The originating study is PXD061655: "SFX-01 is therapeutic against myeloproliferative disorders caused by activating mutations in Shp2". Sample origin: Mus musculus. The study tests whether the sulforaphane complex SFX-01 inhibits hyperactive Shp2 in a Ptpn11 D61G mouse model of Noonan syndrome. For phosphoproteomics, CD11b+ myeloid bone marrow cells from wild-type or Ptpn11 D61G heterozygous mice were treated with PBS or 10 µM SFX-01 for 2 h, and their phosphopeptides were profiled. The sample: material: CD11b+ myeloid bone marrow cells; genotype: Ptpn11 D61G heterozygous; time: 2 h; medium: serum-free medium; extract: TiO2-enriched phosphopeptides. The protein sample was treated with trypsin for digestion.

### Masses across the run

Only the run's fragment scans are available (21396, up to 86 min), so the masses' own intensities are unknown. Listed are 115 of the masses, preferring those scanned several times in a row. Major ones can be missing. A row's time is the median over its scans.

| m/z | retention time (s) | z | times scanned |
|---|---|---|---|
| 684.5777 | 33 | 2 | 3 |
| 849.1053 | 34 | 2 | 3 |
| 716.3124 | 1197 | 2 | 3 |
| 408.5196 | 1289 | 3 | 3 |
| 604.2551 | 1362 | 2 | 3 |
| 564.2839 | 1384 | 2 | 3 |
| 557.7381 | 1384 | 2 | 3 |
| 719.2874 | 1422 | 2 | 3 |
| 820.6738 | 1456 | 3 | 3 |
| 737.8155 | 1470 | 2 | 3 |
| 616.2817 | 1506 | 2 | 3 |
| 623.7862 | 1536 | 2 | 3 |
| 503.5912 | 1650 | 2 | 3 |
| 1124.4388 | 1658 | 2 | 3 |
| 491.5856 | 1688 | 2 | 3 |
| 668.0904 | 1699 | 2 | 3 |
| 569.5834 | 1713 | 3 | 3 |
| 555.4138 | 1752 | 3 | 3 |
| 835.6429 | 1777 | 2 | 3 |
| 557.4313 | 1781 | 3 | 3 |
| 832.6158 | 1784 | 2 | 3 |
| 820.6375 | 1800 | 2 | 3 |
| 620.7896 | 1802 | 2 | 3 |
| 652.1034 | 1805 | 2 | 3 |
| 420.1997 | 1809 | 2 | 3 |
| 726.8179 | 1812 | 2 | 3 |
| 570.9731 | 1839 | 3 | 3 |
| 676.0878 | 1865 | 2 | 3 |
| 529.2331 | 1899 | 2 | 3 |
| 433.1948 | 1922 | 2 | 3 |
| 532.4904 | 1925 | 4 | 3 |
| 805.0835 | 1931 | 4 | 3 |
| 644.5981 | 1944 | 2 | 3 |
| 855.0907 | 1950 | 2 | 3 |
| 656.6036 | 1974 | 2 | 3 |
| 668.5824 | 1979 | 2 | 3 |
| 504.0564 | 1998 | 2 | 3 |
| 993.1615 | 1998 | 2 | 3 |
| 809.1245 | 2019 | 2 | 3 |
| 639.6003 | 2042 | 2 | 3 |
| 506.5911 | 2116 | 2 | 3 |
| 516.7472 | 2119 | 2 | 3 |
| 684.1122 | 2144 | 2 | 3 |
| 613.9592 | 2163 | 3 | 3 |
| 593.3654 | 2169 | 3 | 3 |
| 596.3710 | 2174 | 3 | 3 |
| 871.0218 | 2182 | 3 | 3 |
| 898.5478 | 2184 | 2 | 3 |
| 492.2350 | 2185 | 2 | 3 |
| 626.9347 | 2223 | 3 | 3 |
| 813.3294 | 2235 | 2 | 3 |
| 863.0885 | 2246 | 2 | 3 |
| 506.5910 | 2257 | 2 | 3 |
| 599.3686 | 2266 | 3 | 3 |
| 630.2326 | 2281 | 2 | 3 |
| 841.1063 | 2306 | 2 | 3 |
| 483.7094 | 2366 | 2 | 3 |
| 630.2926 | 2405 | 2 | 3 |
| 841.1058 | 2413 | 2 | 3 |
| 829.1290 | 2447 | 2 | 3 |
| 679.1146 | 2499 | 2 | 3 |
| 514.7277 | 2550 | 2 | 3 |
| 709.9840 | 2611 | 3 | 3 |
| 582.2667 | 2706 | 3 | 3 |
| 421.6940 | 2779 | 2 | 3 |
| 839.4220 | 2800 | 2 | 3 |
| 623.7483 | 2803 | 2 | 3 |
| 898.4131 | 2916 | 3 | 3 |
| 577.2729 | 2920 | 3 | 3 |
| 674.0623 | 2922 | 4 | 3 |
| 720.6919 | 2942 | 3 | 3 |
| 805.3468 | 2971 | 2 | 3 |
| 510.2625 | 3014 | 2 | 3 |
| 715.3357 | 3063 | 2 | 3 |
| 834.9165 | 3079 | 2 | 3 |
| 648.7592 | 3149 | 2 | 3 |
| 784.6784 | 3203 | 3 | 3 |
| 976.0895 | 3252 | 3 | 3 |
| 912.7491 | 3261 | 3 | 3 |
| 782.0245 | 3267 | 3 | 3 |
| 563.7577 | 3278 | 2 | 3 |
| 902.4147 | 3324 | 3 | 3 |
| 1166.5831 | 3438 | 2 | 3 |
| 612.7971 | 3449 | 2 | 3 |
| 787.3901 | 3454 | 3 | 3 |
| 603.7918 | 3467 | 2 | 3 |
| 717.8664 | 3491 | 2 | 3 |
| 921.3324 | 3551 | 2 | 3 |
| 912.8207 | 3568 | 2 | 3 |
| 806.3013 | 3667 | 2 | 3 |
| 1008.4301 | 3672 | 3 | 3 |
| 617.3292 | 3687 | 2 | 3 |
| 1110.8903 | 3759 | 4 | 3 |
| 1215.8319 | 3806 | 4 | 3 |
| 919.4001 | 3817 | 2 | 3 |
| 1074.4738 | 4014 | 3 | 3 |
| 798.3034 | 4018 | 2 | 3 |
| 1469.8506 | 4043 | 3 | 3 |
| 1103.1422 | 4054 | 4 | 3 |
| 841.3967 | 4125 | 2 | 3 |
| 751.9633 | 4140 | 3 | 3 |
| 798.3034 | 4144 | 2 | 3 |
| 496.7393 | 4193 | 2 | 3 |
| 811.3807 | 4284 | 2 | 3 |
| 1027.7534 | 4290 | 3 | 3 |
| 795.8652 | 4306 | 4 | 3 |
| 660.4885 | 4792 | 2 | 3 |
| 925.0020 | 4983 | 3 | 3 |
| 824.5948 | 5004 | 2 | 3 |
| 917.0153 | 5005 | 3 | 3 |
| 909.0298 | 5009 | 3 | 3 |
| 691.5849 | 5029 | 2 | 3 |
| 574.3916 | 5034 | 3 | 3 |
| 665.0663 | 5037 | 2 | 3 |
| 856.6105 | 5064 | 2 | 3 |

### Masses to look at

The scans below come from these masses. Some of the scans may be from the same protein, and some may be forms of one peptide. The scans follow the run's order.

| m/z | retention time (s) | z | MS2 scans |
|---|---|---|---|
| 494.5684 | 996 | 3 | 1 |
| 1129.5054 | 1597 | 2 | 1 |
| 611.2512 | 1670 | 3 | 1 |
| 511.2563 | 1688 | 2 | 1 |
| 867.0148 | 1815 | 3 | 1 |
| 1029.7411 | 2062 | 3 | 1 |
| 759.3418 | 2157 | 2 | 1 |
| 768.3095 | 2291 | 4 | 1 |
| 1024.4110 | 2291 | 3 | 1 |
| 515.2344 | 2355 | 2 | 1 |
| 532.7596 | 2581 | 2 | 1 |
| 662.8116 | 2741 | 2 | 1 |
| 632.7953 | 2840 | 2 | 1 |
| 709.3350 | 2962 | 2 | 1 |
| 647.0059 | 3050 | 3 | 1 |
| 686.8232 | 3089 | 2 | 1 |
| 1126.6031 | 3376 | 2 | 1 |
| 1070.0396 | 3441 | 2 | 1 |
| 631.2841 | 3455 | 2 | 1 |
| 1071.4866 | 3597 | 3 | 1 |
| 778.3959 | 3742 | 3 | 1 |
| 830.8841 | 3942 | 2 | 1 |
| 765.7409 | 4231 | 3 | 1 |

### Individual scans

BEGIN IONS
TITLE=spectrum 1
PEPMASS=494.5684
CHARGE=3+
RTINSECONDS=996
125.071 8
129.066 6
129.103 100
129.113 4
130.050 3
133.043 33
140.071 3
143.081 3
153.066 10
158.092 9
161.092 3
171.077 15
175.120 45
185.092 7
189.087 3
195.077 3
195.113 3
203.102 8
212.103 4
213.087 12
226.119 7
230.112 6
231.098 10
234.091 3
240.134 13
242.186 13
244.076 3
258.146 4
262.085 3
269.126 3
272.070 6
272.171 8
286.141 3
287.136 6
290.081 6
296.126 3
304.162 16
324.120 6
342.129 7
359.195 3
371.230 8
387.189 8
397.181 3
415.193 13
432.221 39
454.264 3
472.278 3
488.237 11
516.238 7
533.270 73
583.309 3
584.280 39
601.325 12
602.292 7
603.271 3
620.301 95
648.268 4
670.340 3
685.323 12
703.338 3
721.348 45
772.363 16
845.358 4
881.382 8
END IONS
Top candidate: IKETEC(cam)TSTQER, probability 98%
Interpreted peaks: imm R at 129.11; imm C(cam) at 133.04; y1-NH3 at 158.09; int TS-CO at 161.09; int TS-H2O at 171.08; y1 at 175.12; int TS at 189.09; int ET-CO at 203.10; int TQ-H2O at 212.10; int ET-H2O at 213.09; int TQ at 230.11; int ET at 231.10; int C(cam)T-CO at 234.09; int KE-H2O at 240.13; b2 at 242.19; int C(cam)T-H2O at 244.08; int KE at 258.15; int C(cam)T at 262.09; int EC(cam)-H2O at 272.07; y2-NH3 at 287.14; int EC(cam) at 290.08; y2 at 304.16; int KET at 359.20; b3 at 371.23; y3-NH3 at 415.19; y3 at 432.22; b4-H2O at 454.26; b4 at 472.28; int KETE at 488.24; y4-NH3 at 516.24; y4 at 533.27; b5-H2O at 583.31; b5 at 601.33; y5-H2O at 602.29; y5-NH3 at 603.27; y5 at 620.30; y6-H2O at 703.34; y6 at 721.35; y7 at 881.38

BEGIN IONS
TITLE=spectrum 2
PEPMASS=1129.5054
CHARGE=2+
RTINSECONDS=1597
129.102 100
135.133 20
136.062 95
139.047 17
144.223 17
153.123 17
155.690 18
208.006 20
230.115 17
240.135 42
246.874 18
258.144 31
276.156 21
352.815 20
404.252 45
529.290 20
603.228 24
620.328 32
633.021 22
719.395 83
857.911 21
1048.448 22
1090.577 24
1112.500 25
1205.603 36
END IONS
Top candidate: EDTQETSFN(deam)DKQDVSEKEK, probability 55%; alternatively EDTQETSFNDKQDVSEKEK via the M+1 peak, probability 35%
Deamidation and a 13C precursor both add about 1 Da.
Interpreted peaks, assuming the first: y1-H2O at 129.10; y2-H2O at 258.14; y2 at 276.16; y3 at 404.25; b5 at 603.23; y5 at 620.33; y6 at 719.40; y9 at 1090.58; y10 at 1205.60

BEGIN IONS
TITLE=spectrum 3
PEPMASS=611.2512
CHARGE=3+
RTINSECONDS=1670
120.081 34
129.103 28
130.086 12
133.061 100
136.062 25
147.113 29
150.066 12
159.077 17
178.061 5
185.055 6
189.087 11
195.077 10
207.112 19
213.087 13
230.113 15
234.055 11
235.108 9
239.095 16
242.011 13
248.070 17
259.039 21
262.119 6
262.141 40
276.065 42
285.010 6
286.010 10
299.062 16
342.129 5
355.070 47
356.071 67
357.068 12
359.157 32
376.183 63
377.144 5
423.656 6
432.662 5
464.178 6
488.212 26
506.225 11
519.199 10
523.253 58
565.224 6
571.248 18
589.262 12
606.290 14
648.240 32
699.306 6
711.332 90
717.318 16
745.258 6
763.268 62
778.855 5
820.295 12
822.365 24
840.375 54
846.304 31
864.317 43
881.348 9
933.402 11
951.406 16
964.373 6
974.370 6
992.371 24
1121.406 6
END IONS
Top candidate: DC(cam)SREDTQETSFNDK, probability 99%
Interpreted peaks: imm F at 120.08; y1-H2O at 129.10; y1-NH3 at 130.09; y1 at 147.11; int TS at 189.09; int SF-CO at 207.11; int TQ at 230.11; int SF at 235.11; a2 at 248.07; int FN at 262.12; y2 at 262.14; b2 at 276.07; y3-NH3 at 359.16; y3 at 376.18; int FND at 377.14; b7-H2O(2+) at 423.66; b7(2+) at 432.66; int SFND at 464.18; int SRED at 488.21; y4-NH3 at 506.23; b4 at 519.20; y4 at 523.25; b5 at 648.24; y6 at 711.33; b6-H2O at 745.26; b6 at 763.27; y7-H2O at 822.37; y7 at 840.38; b7-H2O at 846.30; b7 at 864.32; y8-NH3 at 951.41; b8-H2O at 974.37; b8 at 992.37

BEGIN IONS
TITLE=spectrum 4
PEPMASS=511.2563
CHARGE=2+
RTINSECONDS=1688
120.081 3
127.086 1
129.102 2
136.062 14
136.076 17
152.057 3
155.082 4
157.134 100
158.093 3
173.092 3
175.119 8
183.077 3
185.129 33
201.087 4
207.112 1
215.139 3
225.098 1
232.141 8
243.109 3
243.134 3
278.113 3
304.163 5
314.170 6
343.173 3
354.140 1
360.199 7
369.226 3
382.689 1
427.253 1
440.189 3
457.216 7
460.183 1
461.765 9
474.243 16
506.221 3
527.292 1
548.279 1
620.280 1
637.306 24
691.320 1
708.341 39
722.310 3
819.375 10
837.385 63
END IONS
Top candidate: AIEAYNQGR, probability 99%
Interpreted peaks: imm Y at 136.08; a2 at 157.13; y1-NH3 at 158.09; int EA-CO at 173.09; y1 at 175.12; int EA-H2O at 183.08; b2 at 185.13; int EA at 201.09; int IE-CO at 215.14; y2 at 232.14; int NQ at 243.11; int IE at 243.13; int YN at 278.11; b3 at 314.17; y3-NH3 at 343.17; y3 at 360.20; y4-NH3 at 457.22; y4 at 474.24; y5-NH3 at 620.28; y5 at 637.31; y6-NH3 at 691.32; y6 at 708.34; y7-H2O at 819.38; y7 at 837.39

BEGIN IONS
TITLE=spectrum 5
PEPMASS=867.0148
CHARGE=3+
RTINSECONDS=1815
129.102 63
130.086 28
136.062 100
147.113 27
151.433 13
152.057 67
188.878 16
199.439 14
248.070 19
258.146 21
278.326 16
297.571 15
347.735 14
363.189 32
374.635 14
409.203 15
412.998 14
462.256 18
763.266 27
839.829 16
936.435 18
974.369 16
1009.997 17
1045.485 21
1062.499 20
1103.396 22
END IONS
Top candidate: DC(cam)SREDT(ph)QETSFNDKQDVSEK via the M+1 peak, probability 55%; alternatively DC(cam)SREDTQETS(ph)FNDKQDVSEK via the M+1 peak, probability 15%; alternatively DC(cam)SREDTQET(ph)SFNDKQDVSEK via the M+1 peak, probability 10%; alternatively DC(cam)S(ph)REDTQETSFNDKQDVSEK via the M+1 peak, probability 5%
Positional isomers that this scan does not fully resolve.
Interpreted peaks, assuming the first: y1-H2O at 129.10; y1-NH3 at 130.09; y1 at 147.11; a2 at 248.07; y2-H2O at 258.15; y3 at 363.19; y4 at 462.26; b6 at 763.27; b8-H3PO4 at 974.37; y9-NH3 at 1045.49; y9 at 1062.50; b9-H3PO4 at 1103.40

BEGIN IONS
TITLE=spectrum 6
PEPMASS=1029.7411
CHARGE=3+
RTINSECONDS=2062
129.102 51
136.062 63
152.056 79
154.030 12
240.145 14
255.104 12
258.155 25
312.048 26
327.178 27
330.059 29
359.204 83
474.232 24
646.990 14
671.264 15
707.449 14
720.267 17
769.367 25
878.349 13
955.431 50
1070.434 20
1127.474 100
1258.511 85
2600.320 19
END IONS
Top candidate: RTS(ph)PSEGAM(ox)ANDESAEVMGDGESAHDSPR via the M+1 peak, probability 75%; alternatively RT(ph)SPSEGAM(ox)ANDESAEVMGDGESAHDSPR via the M+1 peak, probability 10%
Positional isomers that this scan does not fully resolve.
Interpreted peaks, assuming the first: b2-H2O at 240.15; b2 at 258.16; b3-H3PO4 at 327.18; y3 at 359.20; y4 at 474.23; b6-H2O at 720.27; y7 at 769.37; y17-H2O(2+) at 878.35; y9 at 955.43; y10 at 1070.43; y11 at 1127.47; y12 at 1258.51

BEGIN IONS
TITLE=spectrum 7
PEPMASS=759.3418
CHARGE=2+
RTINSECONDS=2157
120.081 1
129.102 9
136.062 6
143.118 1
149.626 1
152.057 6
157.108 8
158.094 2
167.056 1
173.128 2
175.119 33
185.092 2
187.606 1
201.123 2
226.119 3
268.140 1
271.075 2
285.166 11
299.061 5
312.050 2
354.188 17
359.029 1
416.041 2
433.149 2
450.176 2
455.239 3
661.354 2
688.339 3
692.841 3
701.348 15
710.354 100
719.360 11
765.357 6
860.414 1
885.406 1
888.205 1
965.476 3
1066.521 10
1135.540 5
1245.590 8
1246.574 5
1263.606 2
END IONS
Top candidate: RQS(ph)TSLTLTC(cam)DR, probability 99%
Interpreted peaks: y1-H2O at 157.11; y1-NH3 at 158.09; int SL-CO at 173.13; y1 at 175.12; int SL at 201.12; b2-NH3 at 268.14; b2 at 285.17; b3-H3PO4 at 354.19; y3-NH3 at 433.15; y3 at 450.18; b4-H3PO4 at 455.24; p-H3PO4(2+) at 710.35; y6 at 765.36; y8 at 965.48; y9 at 1066.52; y10-H3PO4 at 1135.54; b11-H3PO4 at 1245.59; y11-H3PO4 at 1263.61

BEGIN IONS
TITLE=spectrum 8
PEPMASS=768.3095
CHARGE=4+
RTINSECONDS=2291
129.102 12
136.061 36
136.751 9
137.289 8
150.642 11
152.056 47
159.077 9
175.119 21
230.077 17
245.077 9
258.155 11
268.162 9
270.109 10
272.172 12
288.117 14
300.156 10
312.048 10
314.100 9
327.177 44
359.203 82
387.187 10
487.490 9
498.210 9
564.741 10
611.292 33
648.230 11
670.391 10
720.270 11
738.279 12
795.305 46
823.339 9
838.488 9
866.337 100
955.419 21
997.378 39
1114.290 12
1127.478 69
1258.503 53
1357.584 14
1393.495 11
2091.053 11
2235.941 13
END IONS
Top candidate: RTS(ph)PSEGAMANDESAEVMGDGESAHDSPR, probability 95%
Interpreted peaks: int SA at 159.08; y1 at 175.12; int ND at 230.08; int DE at 245.08; b2 at 258.16; int ESA-H2O at 270.11; y2 at 272.17; int ESA at 288.12; int AEV at 300.16; b3-H3PO4 at 327.18; y3 at 359.20; int SAEV at 387.19; y5 at 611.29; b6-H2O at 720.27; b6 at 738.28; b7 at 795.31; b8 at 866.34; y9 at 955.42; b9 at 997.38; y11 at 1127.48; y12 at 1258.50; y13 at 1357.58

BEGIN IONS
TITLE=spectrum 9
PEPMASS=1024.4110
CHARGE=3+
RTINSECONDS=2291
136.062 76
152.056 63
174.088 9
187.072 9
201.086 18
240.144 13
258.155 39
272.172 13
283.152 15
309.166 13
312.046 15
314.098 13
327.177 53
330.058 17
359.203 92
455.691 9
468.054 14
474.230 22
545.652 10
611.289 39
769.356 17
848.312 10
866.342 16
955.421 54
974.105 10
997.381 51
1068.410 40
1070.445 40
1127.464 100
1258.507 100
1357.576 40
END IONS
Top candidate: RTS(ph)PSEGAMANDESAEVMGDGESAHDSPR via the M+1 peak, probability 80%; alternatively RT(ph)SPSEGAMANDESAEVMGDGESAHDSPR via the M+1 peak, probability 10%
Positional isomers that this scan does not fully resolve.
Interpreted peaks, assuming the first: int EG at 187.07; int AE at 201.09; b2-H2O at 240.14; b2 at 258.16; y2 at 272.17; b3-H3PO4 at 327.18; y3 at 359.20; y4 at 474.23; y5 at 611.29; y7 at 769.36; b16-H2O(2+) at 848.31; b8 at 866.34; y9 at 955.42; b9 at 997.38; b10 at 1068.41; y10 at 1070.45; y11 at 1127.46; y12 at 1258.51; y13 at 1357.58

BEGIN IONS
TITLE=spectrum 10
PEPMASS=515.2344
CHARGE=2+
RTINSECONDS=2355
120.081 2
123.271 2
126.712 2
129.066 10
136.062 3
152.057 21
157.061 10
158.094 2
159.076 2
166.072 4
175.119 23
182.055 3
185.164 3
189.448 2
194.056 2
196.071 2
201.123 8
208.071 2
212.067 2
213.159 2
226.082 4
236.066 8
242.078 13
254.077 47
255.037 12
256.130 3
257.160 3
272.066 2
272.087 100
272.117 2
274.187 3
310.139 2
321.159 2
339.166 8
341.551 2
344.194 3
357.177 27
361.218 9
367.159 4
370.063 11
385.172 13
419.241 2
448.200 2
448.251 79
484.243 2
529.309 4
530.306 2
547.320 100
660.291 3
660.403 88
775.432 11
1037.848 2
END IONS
Top candidate: SS(ph)DIVSSVR, probability 70%; alternatively S(ph)SDIVSSVR, probability 30%
Positional isomers that this scan does not fully resolve.
Interpreted peaks, assuming the first: b2-H3PO4 at 157.06; y1-NH3 at 158.09; y1 at 175.12; int IV-CO at 185.16; int IV at 213.16; b2 at 255.04; y2-NH3 at 257.16; b3-H3PO4 at 272.09; y2 at 274.19; y3-NH3 at 344.19; y3 at 361.22; b3 at 370.06; b4-H3PO4 at 385.17; y4 at 448.25; b5-H3PO4 at 484.24; y5-H2O at 529.31; y5 at 547.32; y6 at 660.40; y7 at 775.43

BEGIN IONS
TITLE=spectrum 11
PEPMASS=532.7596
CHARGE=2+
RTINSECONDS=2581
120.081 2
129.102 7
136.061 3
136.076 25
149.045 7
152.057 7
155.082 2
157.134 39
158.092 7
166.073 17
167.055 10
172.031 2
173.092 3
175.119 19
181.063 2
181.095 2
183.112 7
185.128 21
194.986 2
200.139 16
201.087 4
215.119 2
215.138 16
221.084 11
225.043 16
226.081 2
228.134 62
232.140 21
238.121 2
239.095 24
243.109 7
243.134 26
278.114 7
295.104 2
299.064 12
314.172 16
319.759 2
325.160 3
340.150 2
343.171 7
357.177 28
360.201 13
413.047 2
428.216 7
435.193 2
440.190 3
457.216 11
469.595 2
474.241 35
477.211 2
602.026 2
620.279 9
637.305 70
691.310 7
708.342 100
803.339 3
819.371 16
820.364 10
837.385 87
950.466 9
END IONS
Relative to scan 4, the neutral mass is about 43.01 Da heavier. The peaks in common include that scan's y1, y2, y3, y4, y5, y6 and y7. Shifted by that mass: that scan's b2 to 228.13, b3 to 357.18.
Top candidate: (carb)-AIEAYNQGR, probability 85%
Interpreted peaks: imm Y at 136.08; y1-NH3 at 158.09; int EA-CO at 173.09; y1 at 175.12; a2 at 200.14; int EA at 201.09; int IE-CO at 215.14; b2 at 228.13; y2 at 232.14; int NQ at 243.11; int IE at 243.13; int YN at 278.11; int IEA at 314.17; y3-NH3 at 343.17; b3 at 357.18; y3 at 360.20; b4 at 428.22; y4-NH3 at 457.22; y4 at 474.24; int AYNQ at 477.21; y5-NH3 at 620.28; y5 at 637.31; y6-NH3 at 691.31; y6 at 708.34; y7-H2O at 819.37; y7-NH3 at 820.36; y7 at 837.39; y8 at 950.47

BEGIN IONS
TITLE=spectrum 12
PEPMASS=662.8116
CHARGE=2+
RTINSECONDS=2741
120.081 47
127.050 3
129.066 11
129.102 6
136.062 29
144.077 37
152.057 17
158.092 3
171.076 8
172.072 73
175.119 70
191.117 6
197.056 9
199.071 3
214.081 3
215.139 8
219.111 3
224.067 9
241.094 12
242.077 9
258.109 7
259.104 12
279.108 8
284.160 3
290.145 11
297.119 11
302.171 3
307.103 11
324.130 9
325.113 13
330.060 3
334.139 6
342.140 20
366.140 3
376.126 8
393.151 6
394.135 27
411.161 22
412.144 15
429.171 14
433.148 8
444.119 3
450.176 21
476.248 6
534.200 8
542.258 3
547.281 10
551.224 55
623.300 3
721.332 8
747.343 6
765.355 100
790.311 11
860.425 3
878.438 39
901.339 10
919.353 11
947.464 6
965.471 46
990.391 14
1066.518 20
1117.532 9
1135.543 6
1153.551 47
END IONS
Compared with scan 7, the neutral mass is about 193.06 Da lighter. Recurring here: scan 7's y1, y3, y6, y8 and y9.
Top candidate: (carb)-QSTSLTLTC(cam)DR, probability 90%
Interpreted peaks: a1 at 144.08; y1-NH3 at 158.09; b1 at 172.07; y1 at 175.12; int LT at 215.14; b2-H2O at 241.09; b2-NH3 at 242.08; b2 at 259.10; int TSL-H2O at 284.16; y2 at 290.15; int TSL at 302.17; b3-H2O at 342.14; b4-H2O at 429.17; y3-NH3 at 433.15; y3 at 450.18; y4-NH3 at 534.20; b5-H2O at 542.26; y4 at 551.22; y6-H2O at 747.34; y6 at 765.36; y7-H2O at 860.43; y7 at 878.44; y8-H2O at 947.46; y8 at 965.47; y9 at 1066.52; y10-H2O at 1135.54; y10 at 1153.55

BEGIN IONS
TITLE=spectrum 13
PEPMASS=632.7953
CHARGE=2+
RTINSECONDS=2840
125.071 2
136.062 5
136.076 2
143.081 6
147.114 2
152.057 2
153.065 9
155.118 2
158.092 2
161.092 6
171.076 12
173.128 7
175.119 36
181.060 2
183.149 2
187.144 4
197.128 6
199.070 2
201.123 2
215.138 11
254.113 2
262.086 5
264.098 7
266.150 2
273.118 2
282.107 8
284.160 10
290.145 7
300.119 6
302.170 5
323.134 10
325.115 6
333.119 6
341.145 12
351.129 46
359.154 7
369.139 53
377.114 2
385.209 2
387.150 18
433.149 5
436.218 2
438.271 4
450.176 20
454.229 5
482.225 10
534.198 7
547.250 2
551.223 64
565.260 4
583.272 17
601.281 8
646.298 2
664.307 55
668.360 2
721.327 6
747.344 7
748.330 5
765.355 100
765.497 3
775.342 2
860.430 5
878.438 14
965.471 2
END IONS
Compared with scan 12, this peptide measures about 60.03 Da lighter. Recurring here: scan 12's y1, y2, y3, y4, y6, y7 and y8. Moved by the same mass: that scan's b2 to 199.07.
Top candidate: (pyro)-QSTSLTLTC(cam)DR, probability 99%
Interpreted peaks: y1-NH3 at 158.09; a2 at 171.08; int SL-CO at 173.13; y1 at 175.12; b2-H2O at 181.06; int LT-CO at 187.14; int LT-H2O at 197.13; b2 at 199.07; int SL at 201.12; int LT at 215.14; int TC(cam) at 262.09; y2-NH3 at 273.12; b3-H2O at 282.11; int TSL-H2O at 284.16; y2 at 290.15; b3 at 300.12; int TSL at 302.17; a4 at 359.15; b4-H2O at 369.14; int TC(cam)D at 377.11; b4 at 387.15; y3-NH3 at 433.15; y3 at 450.18; b5-H2O at 482.23; y4-NH3 at 534.20; y4 at 551.22; b6-H2O at 583.27; b6 at 601.28; y5-H2O at 646.30; y5 at 664.31; y6-H2O at 747.34; y6-NH3 at 748.33; y6 at 765.36; y7-H2O at 860.43; y7 at 878.44; y8 at 965.47

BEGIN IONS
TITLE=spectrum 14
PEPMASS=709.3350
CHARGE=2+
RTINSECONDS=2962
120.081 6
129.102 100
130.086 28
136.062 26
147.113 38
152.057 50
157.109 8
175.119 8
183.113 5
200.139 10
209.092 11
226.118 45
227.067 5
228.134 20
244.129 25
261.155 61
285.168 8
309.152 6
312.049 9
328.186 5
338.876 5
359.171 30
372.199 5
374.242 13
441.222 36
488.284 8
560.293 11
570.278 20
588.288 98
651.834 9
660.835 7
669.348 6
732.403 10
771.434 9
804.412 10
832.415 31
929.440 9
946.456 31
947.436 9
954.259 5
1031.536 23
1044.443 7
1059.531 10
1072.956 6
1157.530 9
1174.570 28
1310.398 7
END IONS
Top candidate: RQSS(ph)FPFNLNK, probability 95%
Interpreted peaks: imm F at 120.08; y1-H2O at 129.10; y1-NH3 at 130.09; y1 at 147.11; int NL-CO at 200.14; int NL at 228.13; y2-NH3 at 244.13; y2 at 261.16; b2 at 285.17; int PFN at 359.17; b3 at 372.20; y3 at 374.24; b4-H3PO4 at 441.22; y4 at 488.28; b5-H3PO4 at 588.29; y6 at 732.40; b7-H3PO4 at 832.42; b8-H3PO4 at 946.46; b8 at 1044.44; b9-H3PO4 at 1059.53; b9 at 1157.53

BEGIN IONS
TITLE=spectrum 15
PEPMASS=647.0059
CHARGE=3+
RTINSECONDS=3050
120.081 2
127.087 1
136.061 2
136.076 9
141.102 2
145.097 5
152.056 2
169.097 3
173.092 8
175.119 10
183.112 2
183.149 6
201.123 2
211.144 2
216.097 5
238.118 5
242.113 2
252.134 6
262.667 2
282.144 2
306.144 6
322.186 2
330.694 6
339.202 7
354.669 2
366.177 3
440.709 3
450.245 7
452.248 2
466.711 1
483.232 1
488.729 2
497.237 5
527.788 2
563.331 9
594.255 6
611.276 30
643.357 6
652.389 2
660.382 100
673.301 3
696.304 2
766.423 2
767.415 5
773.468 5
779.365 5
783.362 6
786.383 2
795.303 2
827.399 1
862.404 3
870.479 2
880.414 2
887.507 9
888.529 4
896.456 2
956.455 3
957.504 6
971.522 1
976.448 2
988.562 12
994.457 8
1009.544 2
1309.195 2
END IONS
Top candidate: ATPPSSQNPATNIPLQFR, probability 99%
Interpreted peaks: imm F at 120.08; int PA-CO at 141.10; a2 at 145.10; int PA at 169.10; b2 at 173.09; y1 at 175.12; int IP-CO at 183.15; int IP at 211.14; int SQ at 216.10; b3-H2O at 252.13; int PPS at 282.14; y2 at 322.19; y5(2+) at 330.69; int PLQ at 339.20; y3 at 450.25; int PPSSQ at 497.24; y4 at 563.33; int PPSSQN at 611.28; y5-NH3 at 643.36; y5 at 660.38; y6 at 773.47; b8 at 783.36; b9-H2O at 862.40; y7-NH3 at 870.48; b9 at 880.41; y7 at 887.51; y8-NH3 at 971.52; y8 at 988.56

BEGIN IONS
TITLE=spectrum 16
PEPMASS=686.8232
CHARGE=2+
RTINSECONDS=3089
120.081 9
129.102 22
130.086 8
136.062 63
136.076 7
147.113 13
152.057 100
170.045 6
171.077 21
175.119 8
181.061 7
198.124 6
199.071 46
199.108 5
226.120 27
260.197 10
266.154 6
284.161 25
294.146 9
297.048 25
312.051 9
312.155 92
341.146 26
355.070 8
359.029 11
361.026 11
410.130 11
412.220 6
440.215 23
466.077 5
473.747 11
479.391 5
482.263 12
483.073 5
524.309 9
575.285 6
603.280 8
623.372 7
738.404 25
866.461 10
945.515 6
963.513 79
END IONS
Top candidate: S(ph)ELPQDVYTIK, probability 99%
Interpreted peaks: y1-H2O at 129.10; y1-NH3 at 130.09; imm Y at 136.08; y1 at 147.11; int PQ-CO at 198.12; b2-H3PO4 at 199.07; int PQ at 226.12; y2 at 260.20; b2 at 297.05; b3-H3PO4 at 312.16; int PQD at 341.15; b3 at 410.13; int PQDV at 440.22; y8-NH3(2+) at 473.75; y8(2+) at 482.26; y4 at 524.31; int PQDVY at 603.28; y5 at 623.37; y6 at 738.40; y7 at 866.46; y8 at 963.51

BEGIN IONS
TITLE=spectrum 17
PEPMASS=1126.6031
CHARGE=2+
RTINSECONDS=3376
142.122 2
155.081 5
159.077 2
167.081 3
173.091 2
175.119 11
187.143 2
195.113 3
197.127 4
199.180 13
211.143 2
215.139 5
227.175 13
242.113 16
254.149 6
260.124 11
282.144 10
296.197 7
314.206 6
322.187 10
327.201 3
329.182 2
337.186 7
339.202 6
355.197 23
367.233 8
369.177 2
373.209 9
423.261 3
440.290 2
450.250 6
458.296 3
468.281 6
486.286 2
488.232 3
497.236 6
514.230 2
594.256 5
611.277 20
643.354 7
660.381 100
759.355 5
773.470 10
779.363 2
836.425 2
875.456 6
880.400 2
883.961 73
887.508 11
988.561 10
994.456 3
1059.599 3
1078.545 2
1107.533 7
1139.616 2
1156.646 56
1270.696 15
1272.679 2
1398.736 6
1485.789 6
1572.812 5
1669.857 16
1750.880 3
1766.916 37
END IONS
Compared with scan 15, the neutral mass is about 313.20 Da heavier. Recurring here: scan 15's y1, y2, y3, y5, y6, y7 and y8. Shifted by that mass: scan 15's b2 to 486.29 (b5 here).
Top candidate: LLSATPPSSQNPATNIPLQFR, probability 99%
Interpreted peaks: int AT-H2O at 155.08; int SA at 159.08; int AT at 173.09; y1 at 175.12; int PP at 195.11; a2 at 199.18; int IP at 211.14; b2 at 227.18; int SAT-H2O at 242.11; int SAT at 260.12; int PPS at 282.14; b3-H2O at 296.20; b3 at 314.21; y2 at 322.19; int TNI at 329.18; int PLQ at 339.20; b4-H2O at 367.23; int PPSS at 369.18; int LSAT at 373.21; y3 at 450.25; a5 at 458.30; b5-H2O at 468.28; b5 at 486.29; int PPSSQ at 497.24; int PPSSQN at 611.28; y5-NH3 at 643.35; y5 at 660.38; y6 at 773.47; y16-NH3(2+) at 875.46; y16(2+) at 883.96; y7 at 887.51; y8 at 988.56; y9 at 1059.60; b11-H2O at 1078.55; y10-NH3 at 1139.62; y10 at 1156.65; y11 at 1270.70; y12 at 1398.74; y13 at 1485.79; y14 at 1572.81; y15 at 1669.86; y16 at 1766.92

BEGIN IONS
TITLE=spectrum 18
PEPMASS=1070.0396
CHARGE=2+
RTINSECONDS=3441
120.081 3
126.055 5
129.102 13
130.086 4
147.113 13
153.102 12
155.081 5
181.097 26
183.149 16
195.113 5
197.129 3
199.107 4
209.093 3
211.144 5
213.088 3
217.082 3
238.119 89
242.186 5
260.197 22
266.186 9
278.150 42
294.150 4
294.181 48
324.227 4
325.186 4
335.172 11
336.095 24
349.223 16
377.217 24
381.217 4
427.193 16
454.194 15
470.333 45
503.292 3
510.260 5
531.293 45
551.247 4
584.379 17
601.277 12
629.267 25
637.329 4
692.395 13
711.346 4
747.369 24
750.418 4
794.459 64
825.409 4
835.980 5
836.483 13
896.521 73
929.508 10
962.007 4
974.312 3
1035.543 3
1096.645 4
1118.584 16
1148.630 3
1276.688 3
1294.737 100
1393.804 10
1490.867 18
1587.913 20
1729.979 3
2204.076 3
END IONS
Top candidate: SEPGT(ph)PPVPTSLPSQNPILK, probability 99%
Interpreted peaks: y1-H2O at 129.10; y1-NH3 at 130.09; y1 at 147.11; int PG at 155.08; int PT-H2O at 181.10; int LP-CO at 183.15; int PP at 195.11; int PV at 197.13; int PT at 199.11; int LP at 211.14; b2 at 217.08; y2-H2O at 242.19; y2 at 260.20; int PPV at 294.18; int PIL at 324.23; int NPI at 325.19; int PGT(ph) at 336.10; int PSQN at 427.19; b5-H3PO4 at 454.19; y4 at 470.33; b6-H3PO4 at 551.25; y5 at 584.38; int PGT(ph)PPV at 629.27; int PSQNPI at 637.33; b8-H3PO4 at 747.37; y15(2+) at 794.46; y16-H3PO4(2+) at 835.98; y8 at 896.52; y18(2+) at 962.01; y10 at 1096.65; y12 at 1294.74; y13 at 1393.80; y14 at 1490.87; y15 at 1587.91

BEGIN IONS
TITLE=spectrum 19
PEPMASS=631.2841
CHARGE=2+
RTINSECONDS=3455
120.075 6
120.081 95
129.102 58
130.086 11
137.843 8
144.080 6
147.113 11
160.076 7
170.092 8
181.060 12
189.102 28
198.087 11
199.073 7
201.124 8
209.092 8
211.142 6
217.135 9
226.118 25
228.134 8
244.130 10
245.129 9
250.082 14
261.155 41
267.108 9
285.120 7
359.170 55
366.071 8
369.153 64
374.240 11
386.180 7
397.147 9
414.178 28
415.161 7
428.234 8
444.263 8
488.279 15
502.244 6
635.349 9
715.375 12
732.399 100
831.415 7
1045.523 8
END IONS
Against scan 14, the neutral mass is about 156.10 Da lighter. The peaks in common include scan 14's y1, y2, y3, y4 and y6.
Top candidate: QSS(ph)FPFNLNK, probability 55%; alternatively QS(ph)SFPFNLNK, probability 40%
Positional isomers that this scan does not fully resolve.
Interpreted peaks, assuming the first: imm F at 120.08; y1-H2O at 129.10; y1-NH3 at 130.09; y1 at 147.11; b2-H2O at 198.09; b2-NH3 at 199.07; int FP-CO at 217.14; int NL at 228.13; y2-NH3 at 244.13; int FP at 245.13; y2 at 261.16; b3-H3PO4 at 285.12; int PFN at 359.17; b3-NH3 at 366.07; y3 at 374.24; y4 at 488.28; y5 at 635.35; y6-NH3 at 715.38; y6 at 732.40

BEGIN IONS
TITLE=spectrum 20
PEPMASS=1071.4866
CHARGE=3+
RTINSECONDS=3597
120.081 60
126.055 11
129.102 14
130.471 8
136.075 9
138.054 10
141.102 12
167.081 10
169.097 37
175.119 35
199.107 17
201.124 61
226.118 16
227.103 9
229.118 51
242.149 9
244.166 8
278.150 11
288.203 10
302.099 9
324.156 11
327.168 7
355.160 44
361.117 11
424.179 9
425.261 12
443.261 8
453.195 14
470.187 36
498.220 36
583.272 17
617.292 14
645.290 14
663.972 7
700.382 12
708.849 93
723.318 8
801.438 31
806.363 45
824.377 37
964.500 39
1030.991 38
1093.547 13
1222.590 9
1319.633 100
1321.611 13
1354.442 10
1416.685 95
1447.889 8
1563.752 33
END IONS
Top candidate: not identified

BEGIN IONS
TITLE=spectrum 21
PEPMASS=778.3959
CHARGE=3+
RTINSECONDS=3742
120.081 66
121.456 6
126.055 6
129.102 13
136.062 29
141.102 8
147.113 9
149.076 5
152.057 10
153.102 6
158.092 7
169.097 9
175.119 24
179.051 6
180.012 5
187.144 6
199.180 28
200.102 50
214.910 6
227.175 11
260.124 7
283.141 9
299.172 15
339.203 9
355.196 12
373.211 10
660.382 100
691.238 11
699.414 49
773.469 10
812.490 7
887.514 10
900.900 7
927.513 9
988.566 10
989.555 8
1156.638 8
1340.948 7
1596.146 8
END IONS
Top candidate: LLSAT(ph)PPSSQNPATNIPLQFR via the M+1 peak, probability 40%; alternatively LLS(ph)ATPPSSQNPATNIPLQFR via the M+1 peak, probability 20%; alternatively LLSATPPSS(ph)QNPATNIPLQFR via the M+1 peak, probability 15%; alternatively LLSATPPS(ph)SQNPATNIPLQFR via the M+1 peak, probability 15%
Positional isomers that this scan does not fully resolve.
Interpreted peaks, assuming the first: imm F at 120.08; int PA-CO at 141.10; y1-NH3 at 158.09; int PA at 169.10; y1 at 175.12; a2 at 199.18; b2 at 227.18; int NPA at 283.14; int PLQ at 339.20; y5 at 660.38; y6 at 773.47; y7 at 887.51; y8 at 988.57; y10 at 1156.64

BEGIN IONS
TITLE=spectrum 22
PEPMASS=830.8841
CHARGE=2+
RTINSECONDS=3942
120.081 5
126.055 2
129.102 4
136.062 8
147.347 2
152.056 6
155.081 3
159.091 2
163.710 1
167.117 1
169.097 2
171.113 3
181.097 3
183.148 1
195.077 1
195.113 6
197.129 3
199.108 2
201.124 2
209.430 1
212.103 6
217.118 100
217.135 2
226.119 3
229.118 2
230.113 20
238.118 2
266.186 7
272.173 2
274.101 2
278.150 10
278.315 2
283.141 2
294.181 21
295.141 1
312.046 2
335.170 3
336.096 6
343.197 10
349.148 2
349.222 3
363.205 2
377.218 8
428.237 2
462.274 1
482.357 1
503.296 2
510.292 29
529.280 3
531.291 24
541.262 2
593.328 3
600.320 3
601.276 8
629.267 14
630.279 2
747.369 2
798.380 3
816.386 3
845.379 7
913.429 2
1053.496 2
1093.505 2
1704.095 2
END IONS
Top candidate: TQLWASEPGT(ph)PPVPT, probability 99%
Interpreted peaks: int PG at 155.08; imm W at 159.09; int PP-CO at 167.12; int PP at 195.11; int PV at 197.13; y2-H2O at 199.11; b2-H2O at 212.10; y2 at 217.12; b2 at 230.11; int PPV at 294.18; int PGT(ph) at 336.10; b3 at 343.20; y5 at 510.29; b4 at 529.28; y6-H3PO4 at 593.33; b5 at 600.32; int PGT(ph)PPV at 629.27; b7-H2O at 798.38; b7 at 816.39; y8 at 845.38; b10-H3PO4 at 1053.50

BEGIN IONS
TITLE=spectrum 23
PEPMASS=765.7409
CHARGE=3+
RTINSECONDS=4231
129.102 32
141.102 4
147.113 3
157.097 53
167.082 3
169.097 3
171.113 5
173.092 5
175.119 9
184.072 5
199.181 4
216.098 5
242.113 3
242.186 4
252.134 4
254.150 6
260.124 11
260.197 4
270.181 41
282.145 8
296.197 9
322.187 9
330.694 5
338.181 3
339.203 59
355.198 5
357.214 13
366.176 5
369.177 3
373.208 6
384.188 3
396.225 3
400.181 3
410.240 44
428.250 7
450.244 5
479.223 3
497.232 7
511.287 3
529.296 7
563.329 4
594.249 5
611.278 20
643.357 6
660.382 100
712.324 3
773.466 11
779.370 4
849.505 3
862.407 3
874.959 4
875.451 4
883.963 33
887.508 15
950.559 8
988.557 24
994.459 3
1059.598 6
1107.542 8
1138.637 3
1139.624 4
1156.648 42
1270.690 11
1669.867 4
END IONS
Compared with scan 17, the neutral mass is about 43.01 Da heavier. Shared peaks include scan 17's y6, y7, y8, y9, y10, y11, y15 and y16(2+). Shifted by that mass: scan 17's b2 to 270.18, b3 to 357.21, b5 to 529.30.
Top candidate: (carb)-LLSATPPSSQNPATNIPLQFR, probability 90%
Interpreted peaks: a1 at 129.10; int PA-CO at 141.10; b1 at 157.10; int PA at 169.10; int AT at 173.09; y1 at 175.12; int SQ at 216.10; int SAT-H2O at 242.11; a2 at 242.19; int SAT at 260.12; b2 at 270.18; int PPS at 282.15; y2 at 322.19; y5(2+) at 330.69; b3-H2O at 339.20; b3 at 357.21; int PPSS at 369.18; int LSAT at 373.21; int NPAT at 384.19; int PSSQ at 400.18; b4-H2O at 410.24; b4 at 428.25; y3 at 450.24; int PPSSQ at 497.23; b5-H2O at 511.29; b5 at 529.30; y4 at 563.33; int PPSSQN at 611.28; y5-NH3 at 643.36; y5 at 660.38; y6 at 773.47; y16-H2O(2+) at 874.96; y16-NH3(2+) at 875.45; y16(2+) at 883.96; y7 at 887.51; y8 at 988.56; y9 at 1059.60; y10-H2O at 1138.64; y10-NH3 at 1139.62; y10 at 1156.65; y11 at 1270.69; y15 at 1669.87

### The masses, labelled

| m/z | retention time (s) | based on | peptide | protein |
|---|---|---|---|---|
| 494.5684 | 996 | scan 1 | IKETEC(cam)TSTQER | Ngp |
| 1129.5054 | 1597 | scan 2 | EDTQETSFN(deam)DKQDVSEKEK (uncertain) | Ngp |
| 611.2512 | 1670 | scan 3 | DC(cam)SREDTQETSFNDK | Ngp |
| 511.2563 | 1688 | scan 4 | AIEAYNQGR | Ngp |
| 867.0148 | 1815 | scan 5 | DC(cam)SREDT(ph)QETSFNDKQDVSEK via the M+1 peak (site uncertain) | Ngp |
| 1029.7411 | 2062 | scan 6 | RTS(ph)PSEGAM(ox)ANDESAEVMGDGESAHDSPR via the M+1 peak (uncertain) | Gapvd1, if the peptide is right |
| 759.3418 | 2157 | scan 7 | RQS(ph)TSLTLTC(cam)DR | Ngp |
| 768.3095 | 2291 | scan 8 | RTS(ph)PSEGAMANDESAEVMGDGESAHDSPR | Gapvd1 |
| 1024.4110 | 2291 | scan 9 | RTS(ph)PSEGAMANDESAEVMGDGESAHDSPR via the M+1 peak (site uncertain) | Gapvd1 |
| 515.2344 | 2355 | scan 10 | SS(ph)DIVSSVR (site uncertain) | Gapvd1 |
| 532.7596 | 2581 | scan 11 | (carb)-AIEAYNQGR | Ngp |
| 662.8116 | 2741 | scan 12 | (carb)-QSTSLTLTC(cam)DR | Ngp |
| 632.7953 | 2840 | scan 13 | (pyro)-QSTSLTLTC(cam)DR | Ngp |
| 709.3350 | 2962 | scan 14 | RQSS(ph)FPFNLNK | Ppp2r5d |
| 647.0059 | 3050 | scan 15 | ATPPSSQNPATNIPLQFR | Ngp |
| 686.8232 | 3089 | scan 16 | S(ph)ELPQDVYTIK | Ppp2r5d |
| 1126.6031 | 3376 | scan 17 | LLSATPPSSQNPATNIPLQFR | Ngp |
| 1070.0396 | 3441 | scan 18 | SEPGT(ph)PPVPTSLPSQNPILK | Srrt |
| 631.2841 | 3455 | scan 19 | QSS(ph)FPFNLNK (site uncertain) | Ppp2r5d |
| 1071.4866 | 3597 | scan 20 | not assigned | - |
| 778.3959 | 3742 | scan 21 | LLSAT(ph)PPSSQNPATNIPLQFR via the M+1 peak (site uncertain) | Ngp |
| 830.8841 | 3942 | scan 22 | TQLWASEPGT(ph)PPVPT | Srrt |
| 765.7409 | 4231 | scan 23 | (carb)-LLSATPPSSQNPATNIPLQFR | Ngp |

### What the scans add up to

- Scans 1, 2, 3, 4, 5, 7, 11, 12, 13, 15, 17, 21 and 23: 9 peptides of Neutrophilic granule protein (Ngp, O08692). These scans cover residues 34-42, 50-82 and 106-140 of its 167 residues.
- Scans 8, 9 and 10: 2 peptides of GTPase-activating protein and VPS9 domain-containing protein 1 (Gapvd1, Q6PAR5). These scans cover residues 902-910 and 1040-1068 of its 1458 residues. Scan 6 may belong here too.
- Scans 14, 16 and 19: 3 peptides of Serine/threonine-protein phosphatase 2A 56 kDa regulatory subunit (Ppp2r5d, Q7TNL5). These scans cover residues 79-89 and 566-576 of its 595 residues.
- Scans 18 and 22: 2 peptides of Serrate RNA effector molecule homolog (Srrt, Q99MR6). These scans cover residues 534-558 of its 875 residues.